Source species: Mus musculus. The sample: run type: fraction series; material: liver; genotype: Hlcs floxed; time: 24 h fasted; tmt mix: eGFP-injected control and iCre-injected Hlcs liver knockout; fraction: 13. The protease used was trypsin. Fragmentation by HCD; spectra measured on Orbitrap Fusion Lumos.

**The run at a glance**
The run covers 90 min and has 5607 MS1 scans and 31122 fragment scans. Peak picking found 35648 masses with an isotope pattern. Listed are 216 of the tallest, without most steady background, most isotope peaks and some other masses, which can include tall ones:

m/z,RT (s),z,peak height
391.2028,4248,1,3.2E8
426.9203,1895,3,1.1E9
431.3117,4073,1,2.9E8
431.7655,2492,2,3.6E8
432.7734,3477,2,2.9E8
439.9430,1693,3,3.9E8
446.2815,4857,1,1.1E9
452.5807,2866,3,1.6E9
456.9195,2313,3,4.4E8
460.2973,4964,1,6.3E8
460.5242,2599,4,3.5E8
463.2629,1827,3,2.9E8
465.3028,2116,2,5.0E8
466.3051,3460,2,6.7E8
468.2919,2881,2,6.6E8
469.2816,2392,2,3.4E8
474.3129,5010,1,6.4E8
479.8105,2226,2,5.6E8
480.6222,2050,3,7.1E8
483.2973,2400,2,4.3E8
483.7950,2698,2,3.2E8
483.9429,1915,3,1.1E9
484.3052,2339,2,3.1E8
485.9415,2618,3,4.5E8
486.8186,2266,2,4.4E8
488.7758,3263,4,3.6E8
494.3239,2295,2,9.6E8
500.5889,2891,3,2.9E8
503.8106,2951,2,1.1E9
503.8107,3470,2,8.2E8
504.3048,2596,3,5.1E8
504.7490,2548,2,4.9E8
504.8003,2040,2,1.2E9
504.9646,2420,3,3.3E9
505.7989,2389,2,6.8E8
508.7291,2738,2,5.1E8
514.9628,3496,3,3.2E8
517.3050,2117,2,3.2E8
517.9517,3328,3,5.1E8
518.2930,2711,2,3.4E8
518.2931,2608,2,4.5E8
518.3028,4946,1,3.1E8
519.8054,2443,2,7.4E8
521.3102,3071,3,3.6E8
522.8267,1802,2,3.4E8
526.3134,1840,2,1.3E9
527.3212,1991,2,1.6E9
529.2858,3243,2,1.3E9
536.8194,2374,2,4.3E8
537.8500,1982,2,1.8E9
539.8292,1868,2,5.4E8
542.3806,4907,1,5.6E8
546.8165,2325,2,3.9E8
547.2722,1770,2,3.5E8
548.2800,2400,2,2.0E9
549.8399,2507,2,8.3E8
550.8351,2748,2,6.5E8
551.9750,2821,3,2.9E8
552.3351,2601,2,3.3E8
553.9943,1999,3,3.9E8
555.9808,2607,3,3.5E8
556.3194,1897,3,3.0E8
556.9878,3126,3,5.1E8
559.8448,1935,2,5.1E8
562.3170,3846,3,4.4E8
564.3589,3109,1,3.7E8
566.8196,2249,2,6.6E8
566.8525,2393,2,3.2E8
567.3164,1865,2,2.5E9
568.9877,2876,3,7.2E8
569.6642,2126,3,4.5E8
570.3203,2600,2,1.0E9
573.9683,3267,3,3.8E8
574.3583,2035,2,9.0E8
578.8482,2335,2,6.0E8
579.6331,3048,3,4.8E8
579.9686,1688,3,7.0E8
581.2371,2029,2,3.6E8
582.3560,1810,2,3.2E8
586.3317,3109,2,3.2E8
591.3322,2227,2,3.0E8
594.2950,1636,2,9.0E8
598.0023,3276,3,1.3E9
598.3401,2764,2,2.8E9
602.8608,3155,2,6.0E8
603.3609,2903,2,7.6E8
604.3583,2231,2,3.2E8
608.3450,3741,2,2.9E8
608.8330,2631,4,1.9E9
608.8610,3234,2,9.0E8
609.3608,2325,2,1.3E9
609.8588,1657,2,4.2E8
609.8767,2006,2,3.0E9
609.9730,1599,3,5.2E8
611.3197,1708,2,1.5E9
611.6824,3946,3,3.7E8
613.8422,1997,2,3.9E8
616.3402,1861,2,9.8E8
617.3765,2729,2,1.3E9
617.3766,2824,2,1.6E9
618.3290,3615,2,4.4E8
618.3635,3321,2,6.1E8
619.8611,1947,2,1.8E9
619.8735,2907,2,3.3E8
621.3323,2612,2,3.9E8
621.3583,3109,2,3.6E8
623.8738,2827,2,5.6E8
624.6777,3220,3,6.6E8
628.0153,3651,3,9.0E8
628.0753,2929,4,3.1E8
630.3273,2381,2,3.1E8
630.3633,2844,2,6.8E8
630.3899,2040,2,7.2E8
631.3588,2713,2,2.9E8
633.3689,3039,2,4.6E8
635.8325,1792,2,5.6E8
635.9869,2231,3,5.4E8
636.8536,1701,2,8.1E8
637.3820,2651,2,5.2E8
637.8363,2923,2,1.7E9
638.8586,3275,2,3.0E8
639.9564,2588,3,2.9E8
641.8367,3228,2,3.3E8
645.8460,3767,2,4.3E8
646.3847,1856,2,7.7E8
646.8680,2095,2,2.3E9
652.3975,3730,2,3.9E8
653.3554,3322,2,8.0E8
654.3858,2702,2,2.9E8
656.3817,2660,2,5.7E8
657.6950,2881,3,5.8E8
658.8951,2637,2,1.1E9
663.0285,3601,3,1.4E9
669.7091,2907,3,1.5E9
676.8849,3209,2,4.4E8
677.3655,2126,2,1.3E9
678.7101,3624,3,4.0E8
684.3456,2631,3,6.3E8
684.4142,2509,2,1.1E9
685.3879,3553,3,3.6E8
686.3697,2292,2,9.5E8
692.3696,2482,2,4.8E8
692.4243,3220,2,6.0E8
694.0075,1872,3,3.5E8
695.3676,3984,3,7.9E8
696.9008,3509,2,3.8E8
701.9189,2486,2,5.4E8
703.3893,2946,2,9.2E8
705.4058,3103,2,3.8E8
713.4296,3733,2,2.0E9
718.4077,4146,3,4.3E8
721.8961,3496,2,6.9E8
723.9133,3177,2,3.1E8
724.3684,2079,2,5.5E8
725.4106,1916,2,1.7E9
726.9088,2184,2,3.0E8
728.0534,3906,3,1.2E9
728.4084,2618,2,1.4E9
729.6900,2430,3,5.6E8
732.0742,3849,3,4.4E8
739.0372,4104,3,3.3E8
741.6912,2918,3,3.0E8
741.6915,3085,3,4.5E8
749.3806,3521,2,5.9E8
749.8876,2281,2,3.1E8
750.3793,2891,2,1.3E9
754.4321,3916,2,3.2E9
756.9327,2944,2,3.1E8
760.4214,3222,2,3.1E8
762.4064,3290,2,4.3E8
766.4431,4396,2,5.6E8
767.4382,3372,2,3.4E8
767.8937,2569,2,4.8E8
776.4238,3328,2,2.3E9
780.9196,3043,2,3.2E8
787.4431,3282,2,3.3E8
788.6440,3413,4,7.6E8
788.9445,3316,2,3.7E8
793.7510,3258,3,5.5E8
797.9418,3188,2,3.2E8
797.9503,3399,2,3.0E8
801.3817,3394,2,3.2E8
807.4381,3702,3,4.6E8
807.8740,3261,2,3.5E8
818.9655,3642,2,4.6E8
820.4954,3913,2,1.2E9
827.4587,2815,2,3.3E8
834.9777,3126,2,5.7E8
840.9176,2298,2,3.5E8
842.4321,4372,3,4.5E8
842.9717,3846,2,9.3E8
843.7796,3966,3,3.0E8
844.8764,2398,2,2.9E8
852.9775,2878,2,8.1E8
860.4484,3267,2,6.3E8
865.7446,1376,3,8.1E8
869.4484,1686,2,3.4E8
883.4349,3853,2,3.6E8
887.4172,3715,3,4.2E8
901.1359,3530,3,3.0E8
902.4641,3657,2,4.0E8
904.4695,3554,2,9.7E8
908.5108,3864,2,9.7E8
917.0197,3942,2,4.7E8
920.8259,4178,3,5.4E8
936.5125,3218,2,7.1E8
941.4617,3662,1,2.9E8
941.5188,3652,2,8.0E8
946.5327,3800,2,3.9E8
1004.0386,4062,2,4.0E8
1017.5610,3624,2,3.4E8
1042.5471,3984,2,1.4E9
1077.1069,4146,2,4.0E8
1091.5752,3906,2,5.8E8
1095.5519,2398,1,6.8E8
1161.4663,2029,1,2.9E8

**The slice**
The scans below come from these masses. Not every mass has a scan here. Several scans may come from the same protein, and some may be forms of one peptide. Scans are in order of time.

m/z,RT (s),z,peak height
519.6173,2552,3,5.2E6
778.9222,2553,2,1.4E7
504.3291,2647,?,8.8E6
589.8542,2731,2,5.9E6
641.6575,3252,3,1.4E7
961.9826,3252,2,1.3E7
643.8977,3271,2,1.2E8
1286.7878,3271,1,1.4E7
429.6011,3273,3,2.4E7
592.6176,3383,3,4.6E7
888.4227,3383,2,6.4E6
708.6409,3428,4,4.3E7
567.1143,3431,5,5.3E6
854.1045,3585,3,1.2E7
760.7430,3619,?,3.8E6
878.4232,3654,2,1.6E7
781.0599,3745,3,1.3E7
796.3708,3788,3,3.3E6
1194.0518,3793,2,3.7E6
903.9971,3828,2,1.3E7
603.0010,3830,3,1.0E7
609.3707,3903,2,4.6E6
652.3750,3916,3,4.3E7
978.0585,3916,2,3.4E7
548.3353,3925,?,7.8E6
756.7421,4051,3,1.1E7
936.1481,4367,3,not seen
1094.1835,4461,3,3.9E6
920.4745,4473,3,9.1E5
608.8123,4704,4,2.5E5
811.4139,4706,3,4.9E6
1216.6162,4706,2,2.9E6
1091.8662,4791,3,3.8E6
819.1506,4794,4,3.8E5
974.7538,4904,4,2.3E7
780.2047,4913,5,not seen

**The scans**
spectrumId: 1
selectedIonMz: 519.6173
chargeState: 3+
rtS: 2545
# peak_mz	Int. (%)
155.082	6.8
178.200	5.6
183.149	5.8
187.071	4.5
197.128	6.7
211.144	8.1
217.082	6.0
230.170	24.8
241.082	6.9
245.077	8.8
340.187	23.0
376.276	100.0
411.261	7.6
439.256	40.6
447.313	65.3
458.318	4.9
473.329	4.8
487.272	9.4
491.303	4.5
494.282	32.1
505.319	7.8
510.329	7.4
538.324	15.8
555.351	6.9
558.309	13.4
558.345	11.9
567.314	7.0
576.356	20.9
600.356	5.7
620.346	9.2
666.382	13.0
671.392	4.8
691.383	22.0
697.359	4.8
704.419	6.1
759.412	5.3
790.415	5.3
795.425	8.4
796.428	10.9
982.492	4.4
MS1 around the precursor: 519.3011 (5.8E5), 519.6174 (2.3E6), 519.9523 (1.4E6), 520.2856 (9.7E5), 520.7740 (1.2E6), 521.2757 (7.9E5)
ID: VPLEVQEADEAK[TMT6plex] (0.99)
What each peak is: 376.276 [y1+]; 447.313 [y2+]; 576.356 [y3+]; 691.383 [y4+]; 197.128 [b2+]; 439.256 [b4+]; 538.324 [b5+]; 666.382 [b6+]; 795.425 [b7+]; 558.345 [y3-H2O+]; 411.261 [a4+]; 510.329 [a5+]; 183.149 [int. PL-CO]; 187.071 [int. AD]; 211.144 [int. PL]; 217.082 [int. DE-CO]; 245.077 [int. DE]; 340.187 [int. PLE]; 567.314 [int. PLEVQ]; 230.170 [intact tag]

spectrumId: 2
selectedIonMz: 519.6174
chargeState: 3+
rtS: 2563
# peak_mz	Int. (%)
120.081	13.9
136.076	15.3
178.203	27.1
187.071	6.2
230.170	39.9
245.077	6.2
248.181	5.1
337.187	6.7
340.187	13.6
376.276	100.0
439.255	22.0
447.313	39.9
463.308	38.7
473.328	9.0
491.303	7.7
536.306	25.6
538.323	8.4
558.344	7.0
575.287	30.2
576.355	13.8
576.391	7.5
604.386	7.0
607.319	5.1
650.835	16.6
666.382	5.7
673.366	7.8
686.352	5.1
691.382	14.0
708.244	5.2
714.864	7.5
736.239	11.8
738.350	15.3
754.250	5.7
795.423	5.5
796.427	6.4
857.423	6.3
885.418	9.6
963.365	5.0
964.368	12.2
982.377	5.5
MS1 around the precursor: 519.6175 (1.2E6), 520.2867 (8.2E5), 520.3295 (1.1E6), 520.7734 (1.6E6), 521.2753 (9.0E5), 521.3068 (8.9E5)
The same precursor as scan 1 and at about the same time. Recurring here: scan 1's b4+, b5+, b6+, b7+, y1+, y2+, y3+ and y4+.
ID: VPLEVQEADEAK[TMT6plex] (0.99)
What each peak is: 376.276 [y1+]; 447.313 [y2+]; 576.355 [y3+]; 691.382 [y4+]; 439.255 [b4+]; 538.323 [b5+]; 666.382 [b6+]; 795.423 [b7+]; 558.344 [y3-H2O+]; 673.366 [y4-H2O+]; 337.187 [y4-H2O++]; 340.187 [int. PLE]; 230.170 [intact tag]

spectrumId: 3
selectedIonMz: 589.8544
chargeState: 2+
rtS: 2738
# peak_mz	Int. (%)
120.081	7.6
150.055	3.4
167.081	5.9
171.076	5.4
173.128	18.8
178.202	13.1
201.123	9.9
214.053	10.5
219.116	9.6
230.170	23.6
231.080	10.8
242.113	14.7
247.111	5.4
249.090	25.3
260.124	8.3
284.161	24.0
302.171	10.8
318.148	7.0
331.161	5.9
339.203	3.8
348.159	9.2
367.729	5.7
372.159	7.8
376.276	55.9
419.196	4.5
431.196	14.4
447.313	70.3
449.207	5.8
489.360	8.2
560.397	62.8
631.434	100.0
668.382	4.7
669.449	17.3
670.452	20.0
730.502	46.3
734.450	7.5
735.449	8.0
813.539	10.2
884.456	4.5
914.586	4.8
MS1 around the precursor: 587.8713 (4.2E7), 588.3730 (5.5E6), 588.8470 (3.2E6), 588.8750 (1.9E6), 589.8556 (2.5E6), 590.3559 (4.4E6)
ID: SLTM[Oxidation]VALAK[TMT6plex] (0.99)
What each peak is: 376.276 [y1+]; 447.313 [y2+]; 560.397 [y3+]; 631.434 [y4+]; 730.502 [y5+]; 201.123 [b2+]; 302.171 [b3+]; 449.207 [b4+]; 813.539 [y6-CH4SO+]; 914.586 [y7-CH4SO+]; 284.161 [b3-H2O+]; 431.196 [b4-H2O+]; 173.128 [a2+]; 219.116 [int. M[Oxidation]V-CO]; 231.080 [int. TM[Oxidation]-H2O]; 247.111 [int. M[Oxidation]V]; 249.090 [int. TM[Oxidation]]; 318.148 [int. M[Oxidation]VA]; 348.159 [int. TM[Oxidation]V]; 419.196 [int. TM[Oxidation]VA]; 230.170 [intact tag]

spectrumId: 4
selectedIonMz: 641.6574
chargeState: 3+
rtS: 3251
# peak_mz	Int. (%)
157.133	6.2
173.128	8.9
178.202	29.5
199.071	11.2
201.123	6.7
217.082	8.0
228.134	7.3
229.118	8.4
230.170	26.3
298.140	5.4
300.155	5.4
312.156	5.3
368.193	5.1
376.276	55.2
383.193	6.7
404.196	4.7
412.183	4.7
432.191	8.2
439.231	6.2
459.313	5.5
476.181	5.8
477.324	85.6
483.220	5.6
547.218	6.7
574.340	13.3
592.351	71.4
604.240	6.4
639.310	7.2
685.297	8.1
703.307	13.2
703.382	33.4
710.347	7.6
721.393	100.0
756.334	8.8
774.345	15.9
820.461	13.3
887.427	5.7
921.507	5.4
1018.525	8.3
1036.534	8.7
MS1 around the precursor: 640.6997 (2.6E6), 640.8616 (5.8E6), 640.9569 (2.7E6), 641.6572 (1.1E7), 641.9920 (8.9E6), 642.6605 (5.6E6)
ID: GDVGM[Oxidation]AGVAIDTVEDTK[TMT6plex] (0.99)
What each peak is: 376.276 [y1+]; 477.324 [y2+]; 592.351 [y3+]; 721.393 [y4+]; 820.461 [y5+]; 921.507 [y6+]; 1036.534 [y7+]; 476.181 [b5+]; 547.218 [b6+]; 604.240 [b7+]; 703.307 [b8+]; 774.345 [b9+]; 887.427 [b10+]; 459.313 [y2-H2O+]; 574.340 [y3-H2O+]; 703.382 [y4-H2O+]; 1018.525 [y7-H2O+]; 412.183 [b5-CH4SO+]; 483.220 [b6-CH4SO+]; 639.310 [b8-CH4SO+]; 685.297 [b8-H2O+]; 710.347 [b9-CH4SO+]; 756.334 [b9-H2O+]; 173.128 [int. TV-CO]; 199.071 [int. DT-H2O]; 201.123 [int. TV]; 217.082 [int. DT]; 228.134 [int. AGV]; 229.118 [int. ID]; 300.155 [int. AID]; 230.170 [intact tag]

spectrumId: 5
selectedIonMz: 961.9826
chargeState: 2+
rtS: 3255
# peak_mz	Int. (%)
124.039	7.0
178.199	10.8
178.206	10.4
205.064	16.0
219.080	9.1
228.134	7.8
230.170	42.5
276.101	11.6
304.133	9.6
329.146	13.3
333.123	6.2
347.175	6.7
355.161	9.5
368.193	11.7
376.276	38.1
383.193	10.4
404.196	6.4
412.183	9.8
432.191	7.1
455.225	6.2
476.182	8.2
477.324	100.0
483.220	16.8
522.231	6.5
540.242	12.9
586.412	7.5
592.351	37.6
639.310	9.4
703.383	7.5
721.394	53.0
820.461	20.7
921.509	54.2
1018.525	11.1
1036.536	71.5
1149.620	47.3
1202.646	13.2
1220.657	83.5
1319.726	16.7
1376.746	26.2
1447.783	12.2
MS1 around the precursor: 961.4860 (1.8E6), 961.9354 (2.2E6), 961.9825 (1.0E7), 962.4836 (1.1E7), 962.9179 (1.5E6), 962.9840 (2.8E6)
Same neutral mass as scan 4, at another charge and at about the same time. Shared peaks include that scan's b5+, y1+, y2+, y3+, y4+, y5+, y6+ and y7+.
ID: GDVGM[Oxidation]AGVAIDTVEDTK[TMT6plex] (0.99)
What each peak is: 376.276 [y1+]; 477.324 [y2+]; 592.351 [y3+]; 721.394 [y4+]; 820.461 [y5+]; 921.509 [y6+]; 1036.536 [y7+]; 1149.620 [y8+]; 1220.657 [y9+]; 1319.726 [y10+]; 1376.746 [y11+]; 1447.783 [y12+]; 329.146 [b4+]; 476.182 [b5+]; 703.383 [y4-H2O+]; 1018.525 [y7-H2O+]; 1202.646 [y9-H2O+]; 412.183 [b5-CH4SO+]; 483.220 [b6-CH4SO+]; 540.242 [b7-CH4SO+]; 639.310 [b8-CH4SO+]; 205.064 [int. GM[Oxidation]]; 219.080 [int. M[Oxidation]A]; 228.134 [int. AGV]; 276.101 [int. GM[Oxidation]A]; 304.133 [int. VGM[Oxidation]]; 333.123 [int. GM[Oxidation]AG]; 230.170 [intact tag]

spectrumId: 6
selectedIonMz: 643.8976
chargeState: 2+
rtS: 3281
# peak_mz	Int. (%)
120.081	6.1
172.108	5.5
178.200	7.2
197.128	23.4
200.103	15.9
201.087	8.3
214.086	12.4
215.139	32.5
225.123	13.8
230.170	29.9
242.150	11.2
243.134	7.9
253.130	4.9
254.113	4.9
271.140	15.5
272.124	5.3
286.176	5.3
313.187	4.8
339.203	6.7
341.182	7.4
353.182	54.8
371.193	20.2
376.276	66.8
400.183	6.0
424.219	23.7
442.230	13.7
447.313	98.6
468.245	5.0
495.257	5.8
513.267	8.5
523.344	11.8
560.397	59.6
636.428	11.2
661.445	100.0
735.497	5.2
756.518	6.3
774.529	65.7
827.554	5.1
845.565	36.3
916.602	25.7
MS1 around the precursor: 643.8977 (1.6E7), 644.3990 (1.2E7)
ID: EIQAALTLAK[TMT6plex] (0.99)
What each peak is: 376.276 [y1+]; 447.313 [y2+]; 560.397 [y3+]; 661.445 [y4+]; 774.529 [y5+]; 845.565 [y6+]; 916.602 [y7+]; 243.134 [b2+]; 371.193 [b3+]; 442.230 [b4+]; 513.267 [b5+]; 756.518 [y5-H2O+]; 827.554 [y6-H2O+]; 225.123 [b2-H2O+]; 353.182 [b3-H2O+]; 424.219 [b4-H2O+]; 495.257 [b5-H2O+]; 215.139 [a2+]; 172.108 [int. QA-CO]; 200.103 [int. QA]; 242.150 [int. IQ]; 271.140 [int. QAA]; 286.176 [int. ALT]; 313.187 [int. IQA]; 230.170 [intact tag]

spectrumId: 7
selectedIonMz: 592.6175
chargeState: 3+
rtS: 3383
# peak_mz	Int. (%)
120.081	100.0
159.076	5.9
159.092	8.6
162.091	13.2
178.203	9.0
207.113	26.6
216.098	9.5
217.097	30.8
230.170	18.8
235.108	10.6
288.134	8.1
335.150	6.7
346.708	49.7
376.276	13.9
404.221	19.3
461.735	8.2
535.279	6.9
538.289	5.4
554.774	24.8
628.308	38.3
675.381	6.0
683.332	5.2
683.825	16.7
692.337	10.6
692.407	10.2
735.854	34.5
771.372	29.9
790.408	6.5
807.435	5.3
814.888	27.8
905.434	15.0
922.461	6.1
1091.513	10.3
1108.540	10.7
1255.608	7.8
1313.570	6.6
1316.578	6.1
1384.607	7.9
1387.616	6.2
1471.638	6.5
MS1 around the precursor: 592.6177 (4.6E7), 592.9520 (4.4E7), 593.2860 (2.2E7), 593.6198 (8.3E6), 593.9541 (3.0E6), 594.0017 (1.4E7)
ID: FSASQFWDDC[Carbamidomethyl]RK[TMT6plex] (0.99)
What each peak is: 376.276 [y1+]; 692.407 [y3+]; 346.708 [y3++]; 807.435 [y4+]; 404.221 [y4++]; 922.461 [y5+]; 461.735 [y5++]; 1108.540 [y6+]; 554.774 [y6++]; 1255.608 [y7+]; 628.308 [y7++]; 692.337 [y8++]; 735.854 [y9++]; 771.372 [y10++]; 814.888 [y11++]; 235.108 [b2+]; 675.381 [y3-NH3+]; 790.408 [y4-NH3+]; 905.434 [y5-NH3+]; 1091.513 [y6-NH3+]; 683.332 [y8-H2O++]; 683.825 [y8-NH3++]; 217.097 [b2-H2O+]; 288.134 [b3-H2O+]; 207.113 [a2+]; 159.076 [int. SA]; 216.098 [int. SQ]; 120.081 [Imm-F]; 159.092 [Imm-W]; 230.170 [intact tag]

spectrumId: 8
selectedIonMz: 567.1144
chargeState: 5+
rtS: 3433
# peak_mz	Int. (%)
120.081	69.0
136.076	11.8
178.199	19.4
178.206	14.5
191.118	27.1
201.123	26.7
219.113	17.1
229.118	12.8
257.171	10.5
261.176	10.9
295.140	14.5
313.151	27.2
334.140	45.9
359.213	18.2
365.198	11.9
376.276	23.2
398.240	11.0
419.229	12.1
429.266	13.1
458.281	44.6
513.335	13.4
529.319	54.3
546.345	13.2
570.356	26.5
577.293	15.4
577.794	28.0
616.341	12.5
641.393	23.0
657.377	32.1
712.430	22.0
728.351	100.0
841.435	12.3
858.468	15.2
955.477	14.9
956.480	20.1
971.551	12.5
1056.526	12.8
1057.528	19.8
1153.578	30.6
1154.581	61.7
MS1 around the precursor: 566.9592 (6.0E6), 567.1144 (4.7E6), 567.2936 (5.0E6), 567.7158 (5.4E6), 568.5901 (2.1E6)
ID: [TMT6plex]-EVAQQAVDADVHAVGVSTLAAGHK[TMT6plex] (0.90)
What each peak is: 376.276 [y1+]; 513.335 [y2+]; 257.171 [y2++]; 570.356 [y3+]; 641.393 [y4+]; 712.430 [y5+]; 359.213 [b1+]; 458.281 [b2+]; 529.319 [b3+]; 657.377 [b4+]

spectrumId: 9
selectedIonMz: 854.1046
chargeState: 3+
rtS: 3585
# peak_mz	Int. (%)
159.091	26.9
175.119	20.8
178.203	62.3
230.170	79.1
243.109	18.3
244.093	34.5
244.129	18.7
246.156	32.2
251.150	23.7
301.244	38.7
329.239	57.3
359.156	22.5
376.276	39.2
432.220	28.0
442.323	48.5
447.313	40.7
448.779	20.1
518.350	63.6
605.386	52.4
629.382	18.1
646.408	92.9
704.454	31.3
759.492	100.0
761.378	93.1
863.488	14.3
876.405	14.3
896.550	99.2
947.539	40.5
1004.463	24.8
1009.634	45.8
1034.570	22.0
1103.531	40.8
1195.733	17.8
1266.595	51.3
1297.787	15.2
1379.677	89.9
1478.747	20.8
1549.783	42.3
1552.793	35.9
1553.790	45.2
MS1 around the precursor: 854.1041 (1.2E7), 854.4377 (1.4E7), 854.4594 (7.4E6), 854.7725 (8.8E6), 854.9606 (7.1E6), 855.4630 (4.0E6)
ID: SGVDQYDAWNQTSVIHLQAAK[TMT6plex] (0.99)
What each peak is: 376.276 [y1+]; 447.313 [y2+]; 518.350 [y3+]; 646.408 [y4+]; 759.492 [y5+]; 896.550 [y6+]; 448.779 [y6++]; 1009.634 [y7+]; 1195.733 [y9+]; 244.129 [b3+]; 359.156 [b4+]; 629.382 [y4-NH3+]; 159.091 [Imm-W]; 230.170 [intact tag]

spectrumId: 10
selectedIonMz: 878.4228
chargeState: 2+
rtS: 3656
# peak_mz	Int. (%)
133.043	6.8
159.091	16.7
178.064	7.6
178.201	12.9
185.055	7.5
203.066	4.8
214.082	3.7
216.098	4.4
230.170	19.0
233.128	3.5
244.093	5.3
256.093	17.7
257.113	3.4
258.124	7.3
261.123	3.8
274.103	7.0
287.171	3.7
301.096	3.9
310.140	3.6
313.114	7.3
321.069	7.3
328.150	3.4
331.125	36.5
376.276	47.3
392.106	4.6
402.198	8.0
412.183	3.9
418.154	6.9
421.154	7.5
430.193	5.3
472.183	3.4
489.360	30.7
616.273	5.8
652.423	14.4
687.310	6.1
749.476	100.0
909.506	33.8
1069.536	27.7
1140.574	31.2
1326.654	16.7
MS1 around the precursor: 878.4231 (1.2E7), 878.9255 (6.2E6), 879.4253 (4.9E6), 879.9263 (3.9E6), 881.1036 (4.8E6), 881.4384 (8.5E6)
ID: DSAGVWAC[Carbamidomethyl]C[Carbamidomethyl]PYLK[TMT6plex] (0.99)
What each peak is: 376.276 [y1+]; 489.360 [y2+]; 652.423 [y3+]; 749.476 [y4+]; 909.506 [y5+]; 1069.536 [y6+]; 1140.574 [y7+]; 1326.654 [y8+]; 203.066 [b2+]; 274.103 [b3+]; 331.125 [b4+]; 430.193 [b5+]; 616.273 [b6+]; 687.310 [b7+]; 185.055 [b2-H2O+]; 256.093 [b3-H2O+]; 313.114 [b4-H2O+]; 412.183 [b5-H2O+]; 402.198 [a5+]; 216.098 [int. SAG]; 233.128 [int. PY-CO]; 258.124 [int. WA]; 261.123 [int. PY]; 321.069 [int. C[Carbamidomethyl]C[Carbamidomethyl]]; 392.106 [int. AC[Carbamidomethyl]C[Carbamidomethyl]]; 418.154 [int. WAC[Carbamidomethyl]]; 421.154 [int. C[Carbamidomethyl]PY]; 133.043 [Imm-C(cam)]; 159.091 [Imm-W]; 230.170 [intact tag]

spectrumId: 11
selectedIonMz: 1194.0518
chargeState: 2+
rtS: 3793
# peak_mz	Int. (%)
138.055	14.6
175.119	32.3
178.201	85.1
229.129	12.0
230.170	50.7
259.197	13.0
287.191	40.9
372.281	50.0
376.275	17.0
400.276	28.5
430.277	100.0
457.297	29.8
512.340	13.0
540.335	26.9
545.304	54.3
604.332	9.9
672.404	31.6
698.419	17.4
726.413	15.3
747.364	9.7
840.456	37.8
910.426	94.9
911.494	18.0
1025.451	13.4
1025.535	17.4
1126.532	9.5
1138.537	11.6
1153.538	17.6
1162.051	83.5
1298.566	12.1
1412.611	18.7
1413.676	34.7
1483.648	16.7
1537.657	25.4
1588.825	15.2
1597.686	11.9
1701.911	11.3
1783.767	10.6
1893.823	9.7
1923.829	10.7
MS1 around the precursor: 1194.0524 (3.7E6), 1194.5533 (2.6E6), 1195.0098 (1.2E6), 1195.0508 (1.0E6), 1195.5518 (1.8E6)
ID: [TMT6plex]-GIGM[Oxidation]WNANC[Carbamidomethyl]LDYSDDALAR (0.99)
What each peak is: 175.119 [y1+]; 430.277 [y4+]; 545.304 [y5+]; 747.364 [y7+]; 910.426 [y8+]; 1025.451 [y9+]; 1138.537 [y10+]; 1298.566 [y11+]; 1412.611 [y12+]; 1483.648 [y13+]; 1597.686 [y14+]; 1783.767 [y15+]; 287.191 [b1+]; 400.276 [b2+]; 457.297 [b3+]; 604.332 [b4+]; 229.129 [y2-NH3+]; 1923.829 [y17-CH4SO+]; 540.335 [b4-CH4SO+]; 726.413 [b5-CH4SO+]; 840.456 [b6-CH4SO+]; 911.494 [b7-CH4SO+]; 1025.535 [b8-CH4SO+]; 1413.676 [b11-CH4SO+]; 1893.823 [b15-CH4SO+]; 259.197 [a1+]; 372.281 [a2+]; 1162.051 [precursor-CH4SO++]; 230.170 [intact tag]

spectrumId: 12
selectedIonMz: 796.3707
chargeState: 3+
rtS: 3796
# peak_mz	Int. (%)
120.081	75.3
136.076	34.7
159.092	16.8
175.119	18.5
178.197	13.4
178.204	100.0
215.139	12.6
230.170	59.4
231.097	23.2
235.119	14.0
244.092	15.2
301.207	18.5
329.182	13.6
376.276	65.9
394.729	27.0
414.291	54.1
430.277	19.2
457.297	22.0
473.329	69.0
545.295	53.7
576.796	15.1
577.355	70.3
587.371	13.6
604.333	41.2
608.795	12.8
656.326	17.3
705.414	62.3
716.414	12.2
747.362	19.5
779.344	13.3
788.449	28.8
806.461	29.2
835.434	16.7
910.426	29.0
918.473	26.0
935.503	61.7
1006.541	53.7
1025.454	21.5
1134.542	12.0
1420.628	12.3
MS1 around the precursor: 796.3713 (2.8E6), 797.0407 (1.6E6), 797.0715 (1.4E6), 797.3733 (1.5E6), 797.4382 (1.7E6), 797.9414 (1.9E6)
Same neutral mass as scan 11, at another charge and at about the same time. Recurring here: that scan's b3+, b4+, y1+, y4+, y7+, y8+ and y9+.
ID: [TMT6plex]-GIGM[Oxidation]WNANC[Carbamidomethyl]LDYSDDALAR (0.90)
What each peak is: 175.119 [y1+]; 430.277 [y4+]; 747.362 [y7+]; 910.426 [y8+]; 1025.454 [y9+]; 457.297 [b3+]; 604.333 [b4+]; 136.076 [Imm-Y]; 159.092 [Imm-W]; 230.170 [intact tag]

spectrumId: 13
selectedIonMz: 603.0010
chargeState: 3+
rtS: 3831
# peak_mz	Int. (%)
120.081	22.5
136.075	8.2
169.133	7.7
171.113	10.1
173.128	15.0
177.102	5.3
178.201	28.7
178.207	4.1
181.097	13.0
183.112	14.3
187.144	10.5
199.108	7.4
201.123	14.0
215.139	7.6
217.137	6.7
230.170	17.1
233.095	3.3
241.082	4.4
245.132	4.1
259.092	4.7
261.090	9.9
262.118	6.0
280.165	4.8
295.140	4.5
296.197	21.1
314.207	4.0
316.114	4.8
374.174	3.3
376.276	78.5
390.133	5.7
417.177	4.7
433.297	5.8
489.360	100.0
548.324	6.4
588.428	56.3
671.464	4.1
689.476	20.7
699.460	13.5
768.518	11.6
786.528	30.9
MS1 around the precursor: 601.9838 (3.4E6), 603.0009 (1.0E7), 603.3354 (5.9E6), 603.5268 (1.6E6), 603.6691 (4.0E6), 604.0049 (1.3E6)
ID: VTLMEEGFNPTVIK[TMT6plex] (0.99)
What each peak is: 376.276 [y1+]; 489.360 [y2+]; 588.428 [y3+]; 689.476 [y4+]; 786.528 [y5+]; 201.123 [b2+]; 314.207 [b3+]; 671.464 [y4-H2O+]; 768.518 [y5-H2O+]; 183.112 [b2-H2O+]; 296.197 [b3-H2O+]; 173.128 [a2+]; 171.113 [int. PT-CO]; 181.097 [int. PT-H2O]; 187.144 [int. TL-CO]; 199.108 [int. PT]; 215.139 [int. TL]; 217.137 [int. LM-CO]; 233.095 [int. ME-CO]; 241.082 [int. EE-H2O]; 245.132 [int. LM]; 259.092 [int. EE]; 261.090 [int. ME]; 262.118 [int. FN]; 316.114 [int. EEG]; 374.174 [int. LME]; 390.133 [int. MEE]; 120.081 [Imm-F]; 230.170 [intact tag]

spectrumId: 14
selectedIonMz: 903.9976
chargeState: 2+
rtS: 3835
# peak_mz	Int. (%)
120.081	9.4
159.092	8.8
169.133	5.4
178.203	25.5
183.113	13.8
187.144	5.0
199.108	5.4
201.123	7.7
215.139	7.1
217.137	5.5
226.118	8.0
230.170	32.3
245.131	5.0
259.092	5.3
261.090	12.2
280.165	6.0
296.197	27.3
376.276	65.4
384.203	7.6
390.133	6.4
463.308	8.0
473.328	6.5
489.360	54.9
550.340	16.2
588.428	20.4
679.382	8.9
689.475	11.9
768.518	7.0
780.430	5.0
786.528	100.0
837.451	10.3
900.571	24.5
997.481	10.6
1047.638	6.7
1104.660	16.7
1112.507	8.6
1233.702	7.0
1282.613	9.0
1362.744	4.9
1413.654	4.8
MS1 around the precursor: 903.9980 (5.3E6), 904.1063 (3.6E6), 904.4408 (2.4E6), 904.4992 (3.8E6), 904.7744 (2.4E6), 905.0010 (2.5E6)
The same neutral mass as scan 13, in a different charge state and at about the same time. Shared peaks include scan 13's b2+, y1+, y2+, y3+, y4+ and y5+.
ID: VTLMEEGFNPTVIK[TMT6plex] (0.99)
What each peak is: 376.276 [y1+]; 489.360 [y2+]; 588.428 [y3+]; 689.475 [y4+]; 786.528 [y5+]; 900.571 [y6+]; 1047.638 [y7+]; 1104.660 [y8+]; 1233.702 [y9+]; 1362.744 [y10+]; 201.123 [b2+]; 768.518 [y5-H2O+]; 183.113 [b2-H2O+]; 296.197 [b3-H2O+]; 187.144 [int. TL-CO]; 199.108 [int. PT]; 215.139 [int. TL]; 217.137 [int. LM-CO]; 245.131 [int. LM]; 259.092 [int. EE]; 261.090 [int. ME]; 390.133 [int. MEE]; 120.081 [Imm-F]; 230.170 [intact tag]

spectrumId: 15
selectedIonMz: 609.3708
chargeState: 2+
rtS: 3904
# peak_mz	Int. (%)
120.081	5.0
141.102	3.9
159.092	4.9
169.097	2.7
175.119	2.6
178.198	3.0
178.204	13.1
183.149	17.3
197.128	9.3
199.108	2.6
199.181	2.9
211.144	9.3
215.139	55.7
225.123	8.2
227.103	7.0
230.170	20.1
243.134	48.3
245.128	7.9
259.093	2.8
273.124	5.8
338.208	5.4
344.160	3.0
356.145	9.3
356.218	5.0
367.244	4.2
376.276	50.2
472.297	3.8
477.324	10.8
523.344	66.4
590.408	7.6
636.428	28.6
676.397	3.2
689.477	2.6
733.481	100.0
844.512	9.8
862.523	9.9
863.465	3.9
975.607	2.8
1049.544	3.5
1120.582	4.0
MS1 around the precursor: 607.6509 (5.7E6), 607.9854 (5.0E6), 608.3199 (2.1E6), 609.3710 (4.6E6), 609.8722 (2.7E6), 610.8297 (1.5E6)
ID: ELLEPLFK[TMT6plex] (0.99)
What each peak is: 376.276 [y1+]; 523.344 [y2+]; 636.428 [y3+]; 733.481 [y4+]; 367.244 [y4++]; 862.523 [y5+]; 975.607 [y6+]; 243.134 [b2+]; 356.218 [b3+]; 844.512 [y5-H2O+]; 225.123 [b2-H2O+]; 338.208 [b3-H2O+]; 215.139 [a2+]; 183.149 [int. PL-CO]; 199.108 [int. EP-CO]; 211.144 [int. PL]; 227.103 [int. EP]; 120.081 [Imm-F]; 230.170 [intact tag]

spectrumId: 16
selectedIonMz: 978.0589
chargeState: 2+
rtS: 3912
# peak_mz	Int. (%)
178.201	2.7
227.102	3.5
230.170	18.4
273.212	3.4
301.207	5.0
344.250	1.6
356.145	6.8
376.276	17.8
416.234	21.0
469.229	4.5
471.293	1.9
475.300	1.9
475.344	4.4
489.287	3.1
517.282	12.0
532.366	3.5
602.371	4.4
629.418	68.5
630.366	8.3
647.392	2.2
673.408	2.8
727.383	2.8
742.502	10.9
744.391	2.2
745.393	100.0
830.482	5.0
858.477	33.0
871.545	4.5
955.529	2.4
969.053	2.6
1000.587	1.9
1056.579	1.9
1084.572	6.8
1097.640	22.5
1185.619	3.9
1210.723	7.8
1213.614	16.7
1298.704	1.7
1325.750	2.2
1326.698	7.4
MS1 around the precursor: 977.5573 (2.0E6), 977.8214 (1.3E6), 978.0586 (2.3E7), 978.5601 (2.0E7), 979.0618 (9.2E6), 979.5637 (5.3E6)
ID: [TMT6plex]-ADTLDLPEELPGVK[TMT6plex] (0.99)
What each peak is: 376.276 [y1+]; 475.344 [y2+]; 532.366 [y3+]; 629.418 [y4+]; 742.502 [y5+]; 871.545 [y6+]; 1000.587 [y7+]; 1097.640 [y8+]; 1210.723 [y9+]; 1325.750 [y10+]; 301.207 [b1+]; 416.234 [b2+]; 517.282 [b3+]; 630.366 [b4+]; 745.393 [b5+]; 858.477 [b6+]; 955.529 [b7+]; 1084.572 [b8+]; 1213.614 [b9+]; 1326.698 [b10+]; 727.383 [b5-H2O+]; 273.212 [a1+]; 489.287 [a3+]; 602.371 [a4+]; 830.482 [a6+]; 1056.579 [a8+]; 1185.619 [a9+]; 1298.704 [a10+]; 969.053 [precursor-H2O++]; 227.102 [int. PE]; 356.145 [int. PEE]; 469.229 [int. LPEE]; 230.170 [intact tag]

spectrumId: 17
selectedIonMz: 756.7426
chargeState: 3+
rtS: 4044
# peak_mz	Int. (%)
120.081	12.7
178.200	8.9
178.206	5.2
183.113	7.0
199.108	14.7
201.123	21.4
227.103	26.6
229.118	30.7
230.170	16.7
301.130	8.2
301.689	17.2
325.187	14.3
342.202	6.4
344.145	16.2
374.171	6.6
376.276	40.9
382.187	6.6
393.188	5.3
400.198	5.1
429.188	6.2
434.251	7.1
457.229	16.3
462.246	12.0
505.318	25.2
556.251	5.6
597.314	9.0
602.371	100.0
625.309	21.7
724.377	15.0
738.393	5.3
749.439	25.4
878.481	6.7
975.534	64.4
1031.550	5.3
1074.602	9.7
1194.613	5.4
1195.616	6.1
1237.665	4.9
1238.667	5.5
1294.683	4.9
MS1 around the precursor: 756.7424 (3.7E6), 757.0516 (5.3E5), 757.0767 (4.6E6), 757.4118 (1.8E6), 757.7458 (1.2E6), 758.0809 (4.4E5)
ID: LDLDLPVQHYVPEFPEK[TMT6plex] (0.99)
What each peak is: 376.276 [y1+]; 505.318 [y2+]; 602.371 [y3+]; 301.689 [y3++]; 749.439 [y4+]; 878.481 [y5+]; 975.534 [y6+]; 1074.602 [y7+]; 1237.665 [y8+]; 229.118 [b2+]; 342.202 [b3+]; 457.229 [b4+]; 1031.550 [b9+]; 1194.613 [b10+]; 201.123 [a2+]; 199.108 [int. PE-CO]; 227.103 [int. PE]; 301.130 [int. HY]; 325.187 [int. PVQ]; 344.145 [int. DLD]; 374.171 [int. PEF]; 400.198 [int. HYV]; 429.188 [int. QHY]; 462.246 [int. PVQH]; 625.309 [int. PVQHY]; 724.377 [int. PVQHYV]; 120.081 [Imm-F]; 230.170 [intact tag]; 1195.616 [b10+ iso1]; 1238.667 [y8+ iso1]

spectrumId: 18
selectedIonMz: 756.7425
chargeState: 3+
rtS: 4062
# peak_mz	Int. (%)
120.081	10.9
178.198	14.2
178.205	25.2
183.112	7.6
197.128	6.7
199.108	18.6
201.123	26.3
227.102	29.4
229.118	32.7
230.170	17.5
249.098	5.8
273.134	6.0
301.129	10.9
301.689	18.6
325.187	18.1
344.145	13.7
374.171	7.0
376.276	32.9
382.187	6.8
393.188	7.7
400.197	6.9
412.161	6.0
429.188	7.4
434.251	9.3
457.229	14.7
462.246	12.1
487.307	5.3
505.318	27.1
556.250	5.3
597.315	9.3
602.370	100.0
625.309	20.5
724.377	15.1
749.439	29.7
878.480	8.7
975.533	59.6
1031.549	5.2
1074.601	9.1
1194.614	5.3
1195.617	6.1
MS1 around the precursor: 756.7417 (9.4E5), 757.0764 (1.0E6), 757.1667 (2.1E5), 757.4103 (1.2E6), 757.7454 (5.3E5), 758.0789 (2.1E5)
The same precursor as scan 17 and at about the same time. The peaks in common include that scan's y1+, y2+, y3+, y3++, y4+, y5+, y6+ and y7+.
ID: LDLDLPVQHYVPEFPEK[TMT6plex] (0.99)
What each peak is: 376.276 [y1+]; 505.318 [y2+]; 602.370 [y3+]; 301.689 [y3++]; 749.439 [y4+]; 878.480 [y5+]; 975.533 [y6+]; 1074.601 [y7+]; 229.118 [b2+]; 457.229 [b4+]; 1031.549 [b9+]; 1194.614 [b10+]; 487.307 [y2-H2O+]; 201.123 [a2+]; 197.128 [int. PV]; 199.108 [int. PE-CO]; 227.102 [int. PE]; 273.134 [int. HY-CO]; 301.129 [int. HY]; 325.187 [int. PVQ]; 344.145 [int. DLD]; 374.171 [int. PEF]; 400.197 [int. HYV]; 429.188 [int. QHY]; 462.246 [int. PVQH]; 625.309 [int. PVQHY]; 724.377 [int. PVQHYV]; 120.081 [Imm-F]; 230.170 [intact tag]; 1195.617 [b10+ iso1]

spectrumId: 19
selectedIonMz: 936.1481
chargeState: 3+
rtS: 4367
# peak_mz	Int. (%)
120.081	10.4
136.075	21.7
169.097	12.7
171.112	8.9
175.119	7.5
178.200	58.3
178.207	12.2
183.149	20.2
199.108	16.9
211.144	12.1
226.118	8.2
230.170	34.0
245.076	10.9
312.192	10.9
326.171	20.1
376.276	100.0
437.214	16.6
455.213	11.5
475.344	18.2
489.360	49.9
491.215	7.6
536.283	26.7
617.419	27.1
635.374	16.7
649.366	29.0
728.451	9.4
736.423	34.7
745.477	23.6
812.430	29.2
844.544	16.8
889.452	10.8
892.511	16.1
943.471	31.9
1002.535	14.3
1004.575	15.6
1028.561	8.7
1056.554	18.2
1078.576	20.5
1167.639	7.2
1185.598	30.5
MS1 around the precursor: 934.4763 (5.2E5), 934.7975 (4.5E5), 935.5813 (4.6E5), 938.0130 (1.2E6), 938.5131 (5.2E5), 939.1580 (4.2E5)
ID: HGLEVIYMIEPIDEYC[Carbamidomethyl]VQQLK[TMT6plex] (0.99)
What each peak is: 376.276 [y1+]; 489.360 [y2+]; 617.419 [y3+]; 745.477 [y4+]; 844.544 [y5+]; 1004.575 [y6+]; 1167.639 [y7+]; 437.214 [b4+]; 536.283 [b5+]; 649.366 [b6+]; 812.430 [b7+]; 943.471 [b8+]; 1056.554 [b9+]; 1185.598 [b10+]; 728.451 [y4-NH3+]; 1028.561 [a9+]; 171.112 [int. GL]; 183.149 [int. PI-CO]; 211.144 [int. PI]; 245.076 [int. DE]; 326.171 [int. PID]; 455.213 [int. EPID]; 136.075 [Imm-Y]; 230.170 [intact tag]

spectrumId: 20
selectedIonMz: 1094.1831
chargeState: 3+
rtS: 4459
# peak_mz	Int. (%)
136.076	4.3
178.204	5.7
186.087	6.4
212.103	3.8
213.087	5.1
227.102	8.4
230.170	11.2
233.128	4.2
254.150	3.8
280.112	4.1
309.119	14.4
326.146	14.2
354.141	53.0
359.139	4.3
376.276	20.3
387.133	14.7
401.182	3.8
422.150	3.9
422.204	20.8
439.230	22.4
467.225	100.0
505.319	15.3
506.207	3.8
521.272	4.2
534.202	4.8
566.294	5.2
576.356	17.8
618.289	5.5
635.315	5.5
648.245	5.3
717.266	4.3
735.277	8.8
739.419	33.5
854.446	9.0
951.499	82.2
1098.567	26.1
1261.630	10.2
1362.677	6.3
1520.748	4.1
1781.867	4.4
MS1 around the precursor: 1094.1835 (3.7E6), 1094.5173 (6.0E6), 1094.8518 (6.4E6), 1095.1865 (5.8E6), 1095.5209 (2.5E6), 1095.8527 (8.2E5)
ID: no reliable match

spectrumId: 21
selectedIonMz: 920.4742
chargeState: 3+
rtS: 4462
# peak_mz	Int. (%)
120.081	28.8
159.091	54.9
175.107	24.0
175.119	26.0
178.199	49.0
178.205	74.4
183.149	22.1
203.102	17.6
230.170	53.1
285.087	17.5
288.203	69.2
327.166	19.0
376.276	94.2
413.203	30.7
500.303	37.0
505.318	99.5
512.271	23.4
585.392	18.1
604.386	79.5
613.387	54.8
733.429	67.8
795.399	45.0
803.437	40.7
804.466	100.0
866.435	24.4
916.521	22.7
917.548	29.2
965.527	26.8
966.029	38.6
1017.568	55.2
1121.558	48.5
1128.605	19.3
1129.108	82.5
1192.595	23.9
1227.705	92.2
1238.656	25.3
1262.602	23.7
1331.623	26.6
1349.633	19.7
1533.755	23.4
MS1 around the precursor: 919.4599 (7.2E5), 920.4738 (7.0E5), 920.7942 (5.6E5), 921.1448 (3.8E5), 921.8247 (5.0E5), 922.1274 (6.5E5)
ID: TTWDPTQPPRDLTDAFLAEVEK[TMT6plex] (0.90)
What each peak is: 376.276 [y1+]; 505.318 [y2+]; 604.386 [y3+]; 733.429 [y4+]; 804.466 [y5+]; 917.548 [y6+]; 965.527 [y15++]; 1128.605 [y18++]; 203.102 [b2+]; 175.107 [a2+]; 327.166 [int. PTQ]; 120.081 [Imm-F]; 159.091 [Imm-W]; 230.170 [intact tag]; 966.029 [y15++ iso1]

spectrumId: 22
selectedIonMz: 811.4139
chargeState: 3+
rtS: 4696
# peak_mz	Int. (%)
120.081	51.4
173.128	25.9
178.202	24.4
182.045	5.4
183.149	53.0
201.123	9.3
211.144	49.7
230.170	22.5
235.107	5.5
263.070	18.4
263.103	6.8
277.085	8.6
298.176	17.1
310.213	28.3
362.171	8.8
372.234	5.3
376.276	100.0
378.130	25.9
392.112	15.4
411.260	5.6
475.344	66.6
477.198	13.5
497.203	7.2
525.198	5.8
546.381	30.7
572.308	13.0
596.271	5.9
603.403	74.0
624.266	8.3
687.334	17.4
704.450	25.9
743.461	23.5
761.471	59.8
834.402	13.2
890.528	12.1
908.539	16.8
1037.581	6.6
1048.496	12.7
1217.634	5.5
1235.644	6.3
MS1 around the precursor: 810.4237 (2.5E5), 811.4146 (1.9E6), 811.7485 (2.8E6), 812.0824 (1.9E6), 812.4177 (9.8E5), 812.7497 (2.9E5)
ID: SLPIVFDDFVDM[Oxidation]EFGTGAVK[TMT6plex] (0.99)
What each peak is: 376.276 [y1+]; 475.344 [y2+]; 546.381 [y3+]; 603.403 [y4+]; 704.450 [y5+]; 761.471 [y6+]; 908.539 [y7+]; 1037.581 [y8+]; 201.123 [b2+]; 298.176 [b3+]; 411.260 [b4+]; 743.461 [y6-H2O+]; 372.234 [y6-H2O++]; 890.528 [y7-H2O+]; 1235.644 [y10-CH4SO+]; 173.128 [a2+]; 183.149 [int. LP-CO]; 211.144 [int. LP]; 235.107 [int. FD-CO]; 263.070 [int. DM[Oxidation]]; 263.103 [int. FD]; 277.085 [int. M[Oxidation]E]; 310.213 [int. PIV]; 362.171 [int. VFD]; 378.130 [int. FDD]; 392.112 [int. DM[Oxidation]E]; 477.198 [int. VFDD]; 525.198 [int. FDDF]; 572.308 [int. PIVFD]; 687.334 [int. PIVFDD]; 120.081 [Imm-F]; 230.170 [intact tag]

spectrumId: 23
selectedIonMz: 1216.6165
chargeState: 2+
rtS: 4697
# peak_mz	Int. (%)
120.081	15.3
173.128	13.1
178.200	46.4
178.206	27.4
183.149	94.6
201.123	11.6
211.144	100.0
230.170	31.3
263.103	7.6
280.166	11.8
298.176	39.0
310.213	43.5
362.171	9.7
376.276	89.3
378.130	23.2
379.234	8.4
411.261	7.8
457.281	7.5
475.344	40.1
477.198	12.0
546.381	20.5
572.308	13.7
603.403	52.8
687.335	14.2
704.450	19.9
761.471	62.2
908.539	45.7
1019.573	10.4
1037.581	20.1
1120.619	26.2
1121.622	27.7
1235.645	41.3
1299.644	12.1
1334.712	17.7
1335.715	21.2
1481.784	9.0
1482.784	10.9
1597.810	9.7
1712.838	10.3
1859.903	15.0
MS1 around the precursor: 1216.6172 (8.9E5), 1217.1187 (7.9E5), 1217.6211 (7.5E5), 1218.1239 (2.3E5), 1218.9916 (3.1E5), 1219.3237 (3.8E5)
Same neutral mass as scan 22, in a different charge state and at about the same time. The peaks in common include that scan's y1+, y2+, y3+, y4+, y5+, y6+, y7+ and y8+.
ID: SLPIVFDDFVDM[Oxidation]EFGTGAVK[TMT6plex] (0.99)
What each peak is: 376.276 [y1+]; 475.344 [y2+]; 546.381 [y3+]; 603.403 [y4+]; 704.450 [y5+]; 761.471 [y6+]; 908.539 [y7+]; 1037.581 [y8+]; 1299.644 [y10+]; 201.123 [b2+]; 298.176 [b3+]; 411.261 [b4+]; 1019.573 [y8-H2O+]; 1120.619 [y9-CH4SO+]; 1235.645 [y10-CH4SO+]; 1334.712 [y11-CH4SO+]; 1481.784 [y12-CH4SO+]; 280.166 [b3-H2O+]; 173.128 [a2+]; 183.149 [int. LP-CO]; 211.144 [int. LP]; 263.103 [int. FD]; 310.213 [int. PIV]; 362.171 [int. VFD]; 378.130 [int. FDD]; 457.281 [int. PIVF]; 477.198 [int. VFDD]; 572.308 [int. PIVFD]; 687.335 [int. PIVFDD]; 120.081 [Imm-F]; 230.170 [intact tag]; 1121.622 [y9-CH4SO+ iso1]; 1335.715 [y11-CH4SO+ iso1]; 1482.784 [y12-CH4SO+ iso1]

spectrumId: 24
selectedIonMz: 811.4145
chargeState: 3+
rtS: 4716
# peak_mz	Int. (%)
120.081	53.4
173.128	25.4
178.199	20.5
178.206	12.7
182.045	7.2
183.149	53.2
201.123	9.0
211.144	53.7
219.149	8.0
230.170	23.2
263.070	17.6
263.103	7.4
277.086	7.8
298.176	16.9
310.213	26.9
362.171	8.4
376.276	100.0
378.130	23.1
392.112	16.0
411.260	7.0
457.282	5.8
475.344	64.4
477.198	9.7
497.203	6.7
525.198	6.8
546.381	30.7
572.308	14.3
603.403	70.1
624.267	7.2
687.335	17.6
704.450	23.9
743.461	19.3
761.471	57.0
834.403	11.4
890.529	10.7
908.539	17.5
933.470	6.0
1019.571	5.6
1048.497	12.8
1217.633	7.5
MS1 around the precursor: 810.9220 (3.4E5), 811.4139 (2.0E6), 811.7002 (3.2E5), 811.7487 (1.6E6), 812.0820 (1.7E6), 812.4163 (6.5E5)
Same precursor as scan 22 and at about the same time. Recurring here: scan 22's b4+, y1+, y2+, y3+, y4+, y5+, y6+ and y7+.
ID: SLPIVFDDFVDM[Oxidation]EFGTGAVK[TMT6plex] (0.99)
What each peak is: 376.276 [y1+]; 475.344 [y2+]; 546.381 [y3+]; 603.403 [y4+]; 704.450 [y5+]; 761.471 [y6+]; 908.539 [y7+]; 201.123 [b2+]; 298.176 [b3+]; 411.260 [b4+]; 743.461 [y6-H2O+]; 890.529 [y7-H2O+]; 1019.571 [y8-H2O+]; 173.128 [a2+]; 183.149 [int. LP-CO]; 211.144 [int. LP]; 263.070 [int. DM[Oxidation]]; 263.103 [int. FD]; 277.086 [int. M[Oxidation]E]; 310.213 [int. PIV]; 362.171 [int. VFD]; 378.130 [int. FDD]; 392.112 [int. DM[Oxidation]E]; 457.282 [int. PIVF]; 477.198 [int. VFDD]; 525.198 [int. FDDF]; 572.308 [int. PIVFD]; 687.335 [int. PIVFDD]; 120.081 [Imm-F]; 230.170 [intact tag]

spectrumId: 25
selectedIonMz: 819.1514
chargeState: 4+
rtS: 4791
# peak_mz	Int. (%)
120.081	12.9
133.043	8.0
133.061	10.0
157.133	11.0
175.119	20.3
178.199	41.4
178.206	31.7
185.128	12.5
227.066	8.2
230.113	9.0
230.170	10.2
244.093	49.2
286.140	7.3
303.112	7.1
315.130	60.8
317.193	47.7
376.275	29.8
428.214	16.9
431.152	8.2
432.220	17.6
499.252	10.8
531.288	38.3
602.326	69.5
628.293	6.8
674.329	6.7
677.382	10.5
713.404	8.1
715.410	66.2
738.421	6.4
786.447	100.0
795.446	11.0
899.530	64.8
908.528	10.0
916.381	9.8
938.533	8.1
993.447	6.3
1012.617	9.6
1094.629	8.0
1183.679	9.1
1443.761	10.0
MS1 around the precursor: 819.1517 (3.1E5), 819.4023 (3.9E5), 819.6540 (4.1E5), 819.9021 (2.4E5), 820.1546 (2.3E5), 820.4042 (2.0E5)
ID: DQALAEQC[Carbamidomethyl]LSALTQC[Carbamidomethyl]AASGDGNILALAVDAAR (0.99)
What each peak is: 175.119 [y1+]; 317.193 [y3+]; 432.220 [y4+]; 531.288 [y5+]; 602.326 [y6+]; 715.410 [y7+]; 786.447 [y8+]; 899.530 [y9+]; 1012.617 [y10+]; 1183.679 [y12+]; 244.093 [b2+]; 315.130 [b3+]; 428.214 [b4+]; 499.252 [b5+]; 628.293 [b6+]; 916.381 [b8+]; 227.066 [b2-NH3+]; 157.133 [int. AL-CO]; 185.128 [int. AL]; 230.113 [int. TQ]; 286.140 [int. AVD]; 303.112 [int. C[Carbamidomethyl]AA]; 133.043 [Imm-C(cam)]

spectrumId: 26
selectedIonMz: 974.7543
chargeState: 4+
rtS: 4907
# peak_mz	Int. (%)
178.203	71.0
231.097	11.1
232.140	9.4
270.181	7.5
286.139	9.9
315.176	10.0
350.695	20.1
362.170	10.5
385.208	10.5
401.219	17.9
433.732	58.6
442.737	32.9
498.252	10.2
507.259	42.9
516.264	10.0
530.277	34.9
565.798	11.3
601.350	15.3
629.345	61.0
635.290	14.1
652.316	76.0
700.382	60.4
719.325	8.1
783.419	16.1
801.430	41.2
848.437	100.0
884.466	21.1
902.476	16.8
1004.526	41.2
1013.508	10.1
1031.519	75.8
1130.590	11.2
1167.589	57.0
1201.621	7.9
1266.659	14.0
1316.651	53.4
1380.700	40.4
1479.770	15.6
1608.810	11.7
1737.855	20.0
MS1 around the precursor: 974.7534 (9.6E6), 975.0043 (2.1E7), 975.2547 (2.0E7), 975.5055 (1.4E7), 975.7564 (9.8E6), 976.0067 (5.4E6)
ID: [TMT6plex]-GENVATTEVADIVGLVDFVEEVNVYGVPVPGHEGR (0.99)
What each peak is: 232.140 [y2+]; 652.316 [y6+]; 848.437 [y8+]; 1004.526 [y10+]; 1167.589 [y11+]; 1266.659 [y12+]; 1380.700 [y13+]; 1479.770 [y14+]; 1608.810 [y15+]; 1737.855 [y16+]; 530.277 [b3+]; 629.345 [b4+]; 700.382 [b5+]; 801.430 [b6+]; 902.476 [b7+]; 1031.519 [b8+]; 1130.590 [b9+]; 1201.621 [b10+]; 1316.651 [b11+]; 635.290 [y6-NH3+]; 783.419 [b6-H2O+]; 884.466 [b7-H2O+]; 1013.508 [b8-H2O+]; 601.350 [a4+]; 231.097 [int. TE]; 270.181 [int. IVG]; 286.139 [int. VAD]; 362.170 [int. VDF]; 385.208 [int. DIVG]

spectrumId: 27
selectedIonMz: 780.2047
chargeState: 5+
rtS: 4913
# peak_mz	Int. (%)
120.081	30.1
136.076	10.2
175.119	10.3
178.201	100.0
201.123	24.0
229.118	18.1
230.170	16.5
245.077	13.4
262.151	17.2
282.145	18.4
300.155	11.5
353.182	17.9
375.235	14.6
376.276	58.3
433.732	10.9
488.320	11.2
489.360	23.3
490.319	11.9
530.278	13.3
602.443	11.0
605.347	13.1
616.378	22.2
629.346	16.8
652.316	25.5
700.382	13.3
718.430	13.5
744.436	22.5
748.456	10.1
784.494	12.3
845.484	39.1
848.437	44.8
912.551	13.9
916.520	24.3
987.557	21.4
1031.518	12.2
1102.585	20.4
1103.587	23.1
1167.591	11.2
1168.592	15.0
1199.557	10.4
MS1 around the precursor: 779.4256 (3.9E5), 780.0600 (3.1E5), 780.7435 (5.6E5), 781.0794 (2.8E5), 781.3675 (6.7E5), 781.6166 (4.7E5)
ID: [TMT6plex]-GENVATTEVADIVGLVDFVEEVNVYGVPVPGHEGR with an M+1 precursor (0.60)
What each peak is: 175.119 [y1+]; 652.316 [y6+]; 848.437 [y8+]; 1167.591 [y11+]; 530.278 [b3+]; 629.346 [b4+]; 700.382 [b5+]; 1031.518 [b8+]; 282.145 [int. EVA-H2O]; 300.155 [int. EVA]; 120.081 [Imm-F]; 136.076 [Imm-Y]; 230.170 [intact tag]; 1168.592 [y11+ iso1]

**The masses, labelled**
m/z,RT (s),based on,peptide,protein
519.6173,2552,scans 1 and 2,VPLEVQEADEAK[TMT6plex],Vars1
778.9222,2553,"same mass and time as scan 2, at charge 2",VPLEVQEADEAK[TMT6plex],Vars1
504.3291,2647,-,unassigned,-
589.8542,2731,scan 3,SLTM[Oxidation]VALAK[TMT6plex],Lactb
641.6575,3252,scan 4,GDVGM[Oxidation]AGVAIDTVEDTK[TMT6plex],Mmut
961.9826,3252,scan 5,GDVGM[Oxidation]AGVAIDTVEDTK[TMT6plex],Mmut
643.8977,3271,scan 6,EIQAALTLAK[TMT6plex],Hsd17b10
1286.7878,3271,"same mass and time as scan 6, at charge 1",EIQAALTLAK[TMT6plex],Hsd17b10
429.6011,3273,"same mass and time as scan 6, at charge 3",EIQAALTLAK[TMT6plex],Hsd17b10
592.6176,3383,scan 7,FSASQFWDDC[Carbamidomethyl]RK[TMT6plex],Slc27a2
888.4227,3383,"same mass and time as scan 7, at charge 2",FSASQFWDDC[Carbamidomethyl]RK[TMT6plex],Slc27a2
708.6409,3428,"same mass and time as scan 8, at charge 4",[TMT6plex]-EVAQQAVDADVHAVGVSTLAAGHK[TMT6plex],Mmut
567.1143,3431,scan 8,[TMT6plex]-EVAQQAVDADVHAVGVSTLAAGHK[TMT6plex],Mmut
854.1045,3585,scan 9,SGVDQYDAWNQTSVIHLQAAK[TMT6plex],Acox2
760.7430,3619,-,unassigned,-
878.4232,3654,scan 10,DSAGVWAC[Carbamidomethyl]C[Carbamidomethyl]PYLK[TMT6plex],Grn
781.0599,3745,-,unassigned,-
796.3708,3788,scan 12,[TMT6plex]-GIGM[Oxidation]WNANC[Carbamidomethyl]LDYSDDALAR,Ctbs
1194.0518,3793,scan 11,[TMT6plex]-GIGM[Oxidation]WNANC[Carbamidomethyl]LDYSDDALAR,Ctbs
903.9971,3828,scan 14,VTLMEEGFNPTVIK[TMT6plex],Slc27a2
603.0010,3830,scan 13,VTLMEEGFNPTVIK[TMT6plex],Slc27a2
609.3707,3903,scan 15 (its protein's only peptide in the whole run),ELLEPLFK[TMT6plex],Erlec1 (rests on one peptide)
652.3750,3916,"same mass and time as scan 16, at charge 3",[TMT6plex]-ADTLDLPEELPGVK[TMT6plex],Mmut
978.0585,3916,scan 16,[TMT6plex]-ADTLDLPEELPGVK[TMT6plex],Mmut
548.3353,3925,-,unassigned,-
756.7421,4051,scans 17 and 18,LDLDLPVQHYVPEFPEK[TMT6plex],Lactb
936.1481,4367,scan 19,HGLEVIYMIEPIDEYC[Carbamidomethyl]VQQLK[TMT6plex],Hsp90aa1
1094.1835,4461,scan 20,unassigned,-
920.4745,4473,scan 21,TTWDPTQPPRDLTDAFLAEVEK[TMT6plex],Cyp2d22
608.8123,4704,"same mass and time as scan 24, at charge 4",SLPIVFDDFVDM[Oxidation]EFGTGAVK[TMT6plex],Vars1
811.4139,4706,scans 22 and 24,SLPIVFDDFVDM[Oxidation]EFGTGAVK[TMT6plex],Vars1
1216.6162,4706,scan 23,SLPIVFDDFVDM[Oxidation]EFGTGAVK[TMT6plex],Vars1
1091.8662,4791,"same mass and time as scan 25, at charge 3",DQALAEQC[Carbamidomethyl]LSALTQC[Carbamidomethyl]AASGDGNILALAVDAAR,Mmut
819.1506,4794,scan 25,DQALAEQC[Carbamidomethyl]LSALTQC[Carbamidomethyl]AASGDGNILALAVDAAR,Mmut
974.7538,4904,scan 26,[TMT6plex]-GENVATTEVADIVGLVDFVEEVNVYGVPVPGHEGR,Slc27a2
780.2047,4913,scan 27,[TMT6plex]-GENVATTEVADIVGLVDFVEEVNVYGVPVPGHEGR with an M+1 precursor (uncertain),"Slc27a2, if the peptide is right"

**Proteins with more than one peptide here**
- Scans 1, 2, 22, 23 and 24: 2 peptides of Valine--tRNA ligase (Vars1, Q9Z1Q9). These scans cover residues 571-590 and 1230-1241 of its 1263 residues.
- Scans 3, 17 and 18: 2 peptides of Serine beta-lactamase-like protein LACTB, mitochondrial (Lactb, Q9EP89). These scans cover residues 166-174 and 181-197 of its 551 residues.
- Scans 4, 5, 8, 16 and 25: 4 peptides of Methylmalonyl-CoA mutase, mitochondrial (Mmut, P16332). These scans cover residues 74-87, 153-169, 524-555 and 654-677 of its 748 residues.
- Scans 7, 13, 14 and 26: 3 peptides of Long-chain fatty acid transport protein 2 (Slc27a2, O35488). These scans cover residues 292-303, 489-523 and 576-589 of its 620 residues. Scan 27 may belong here too.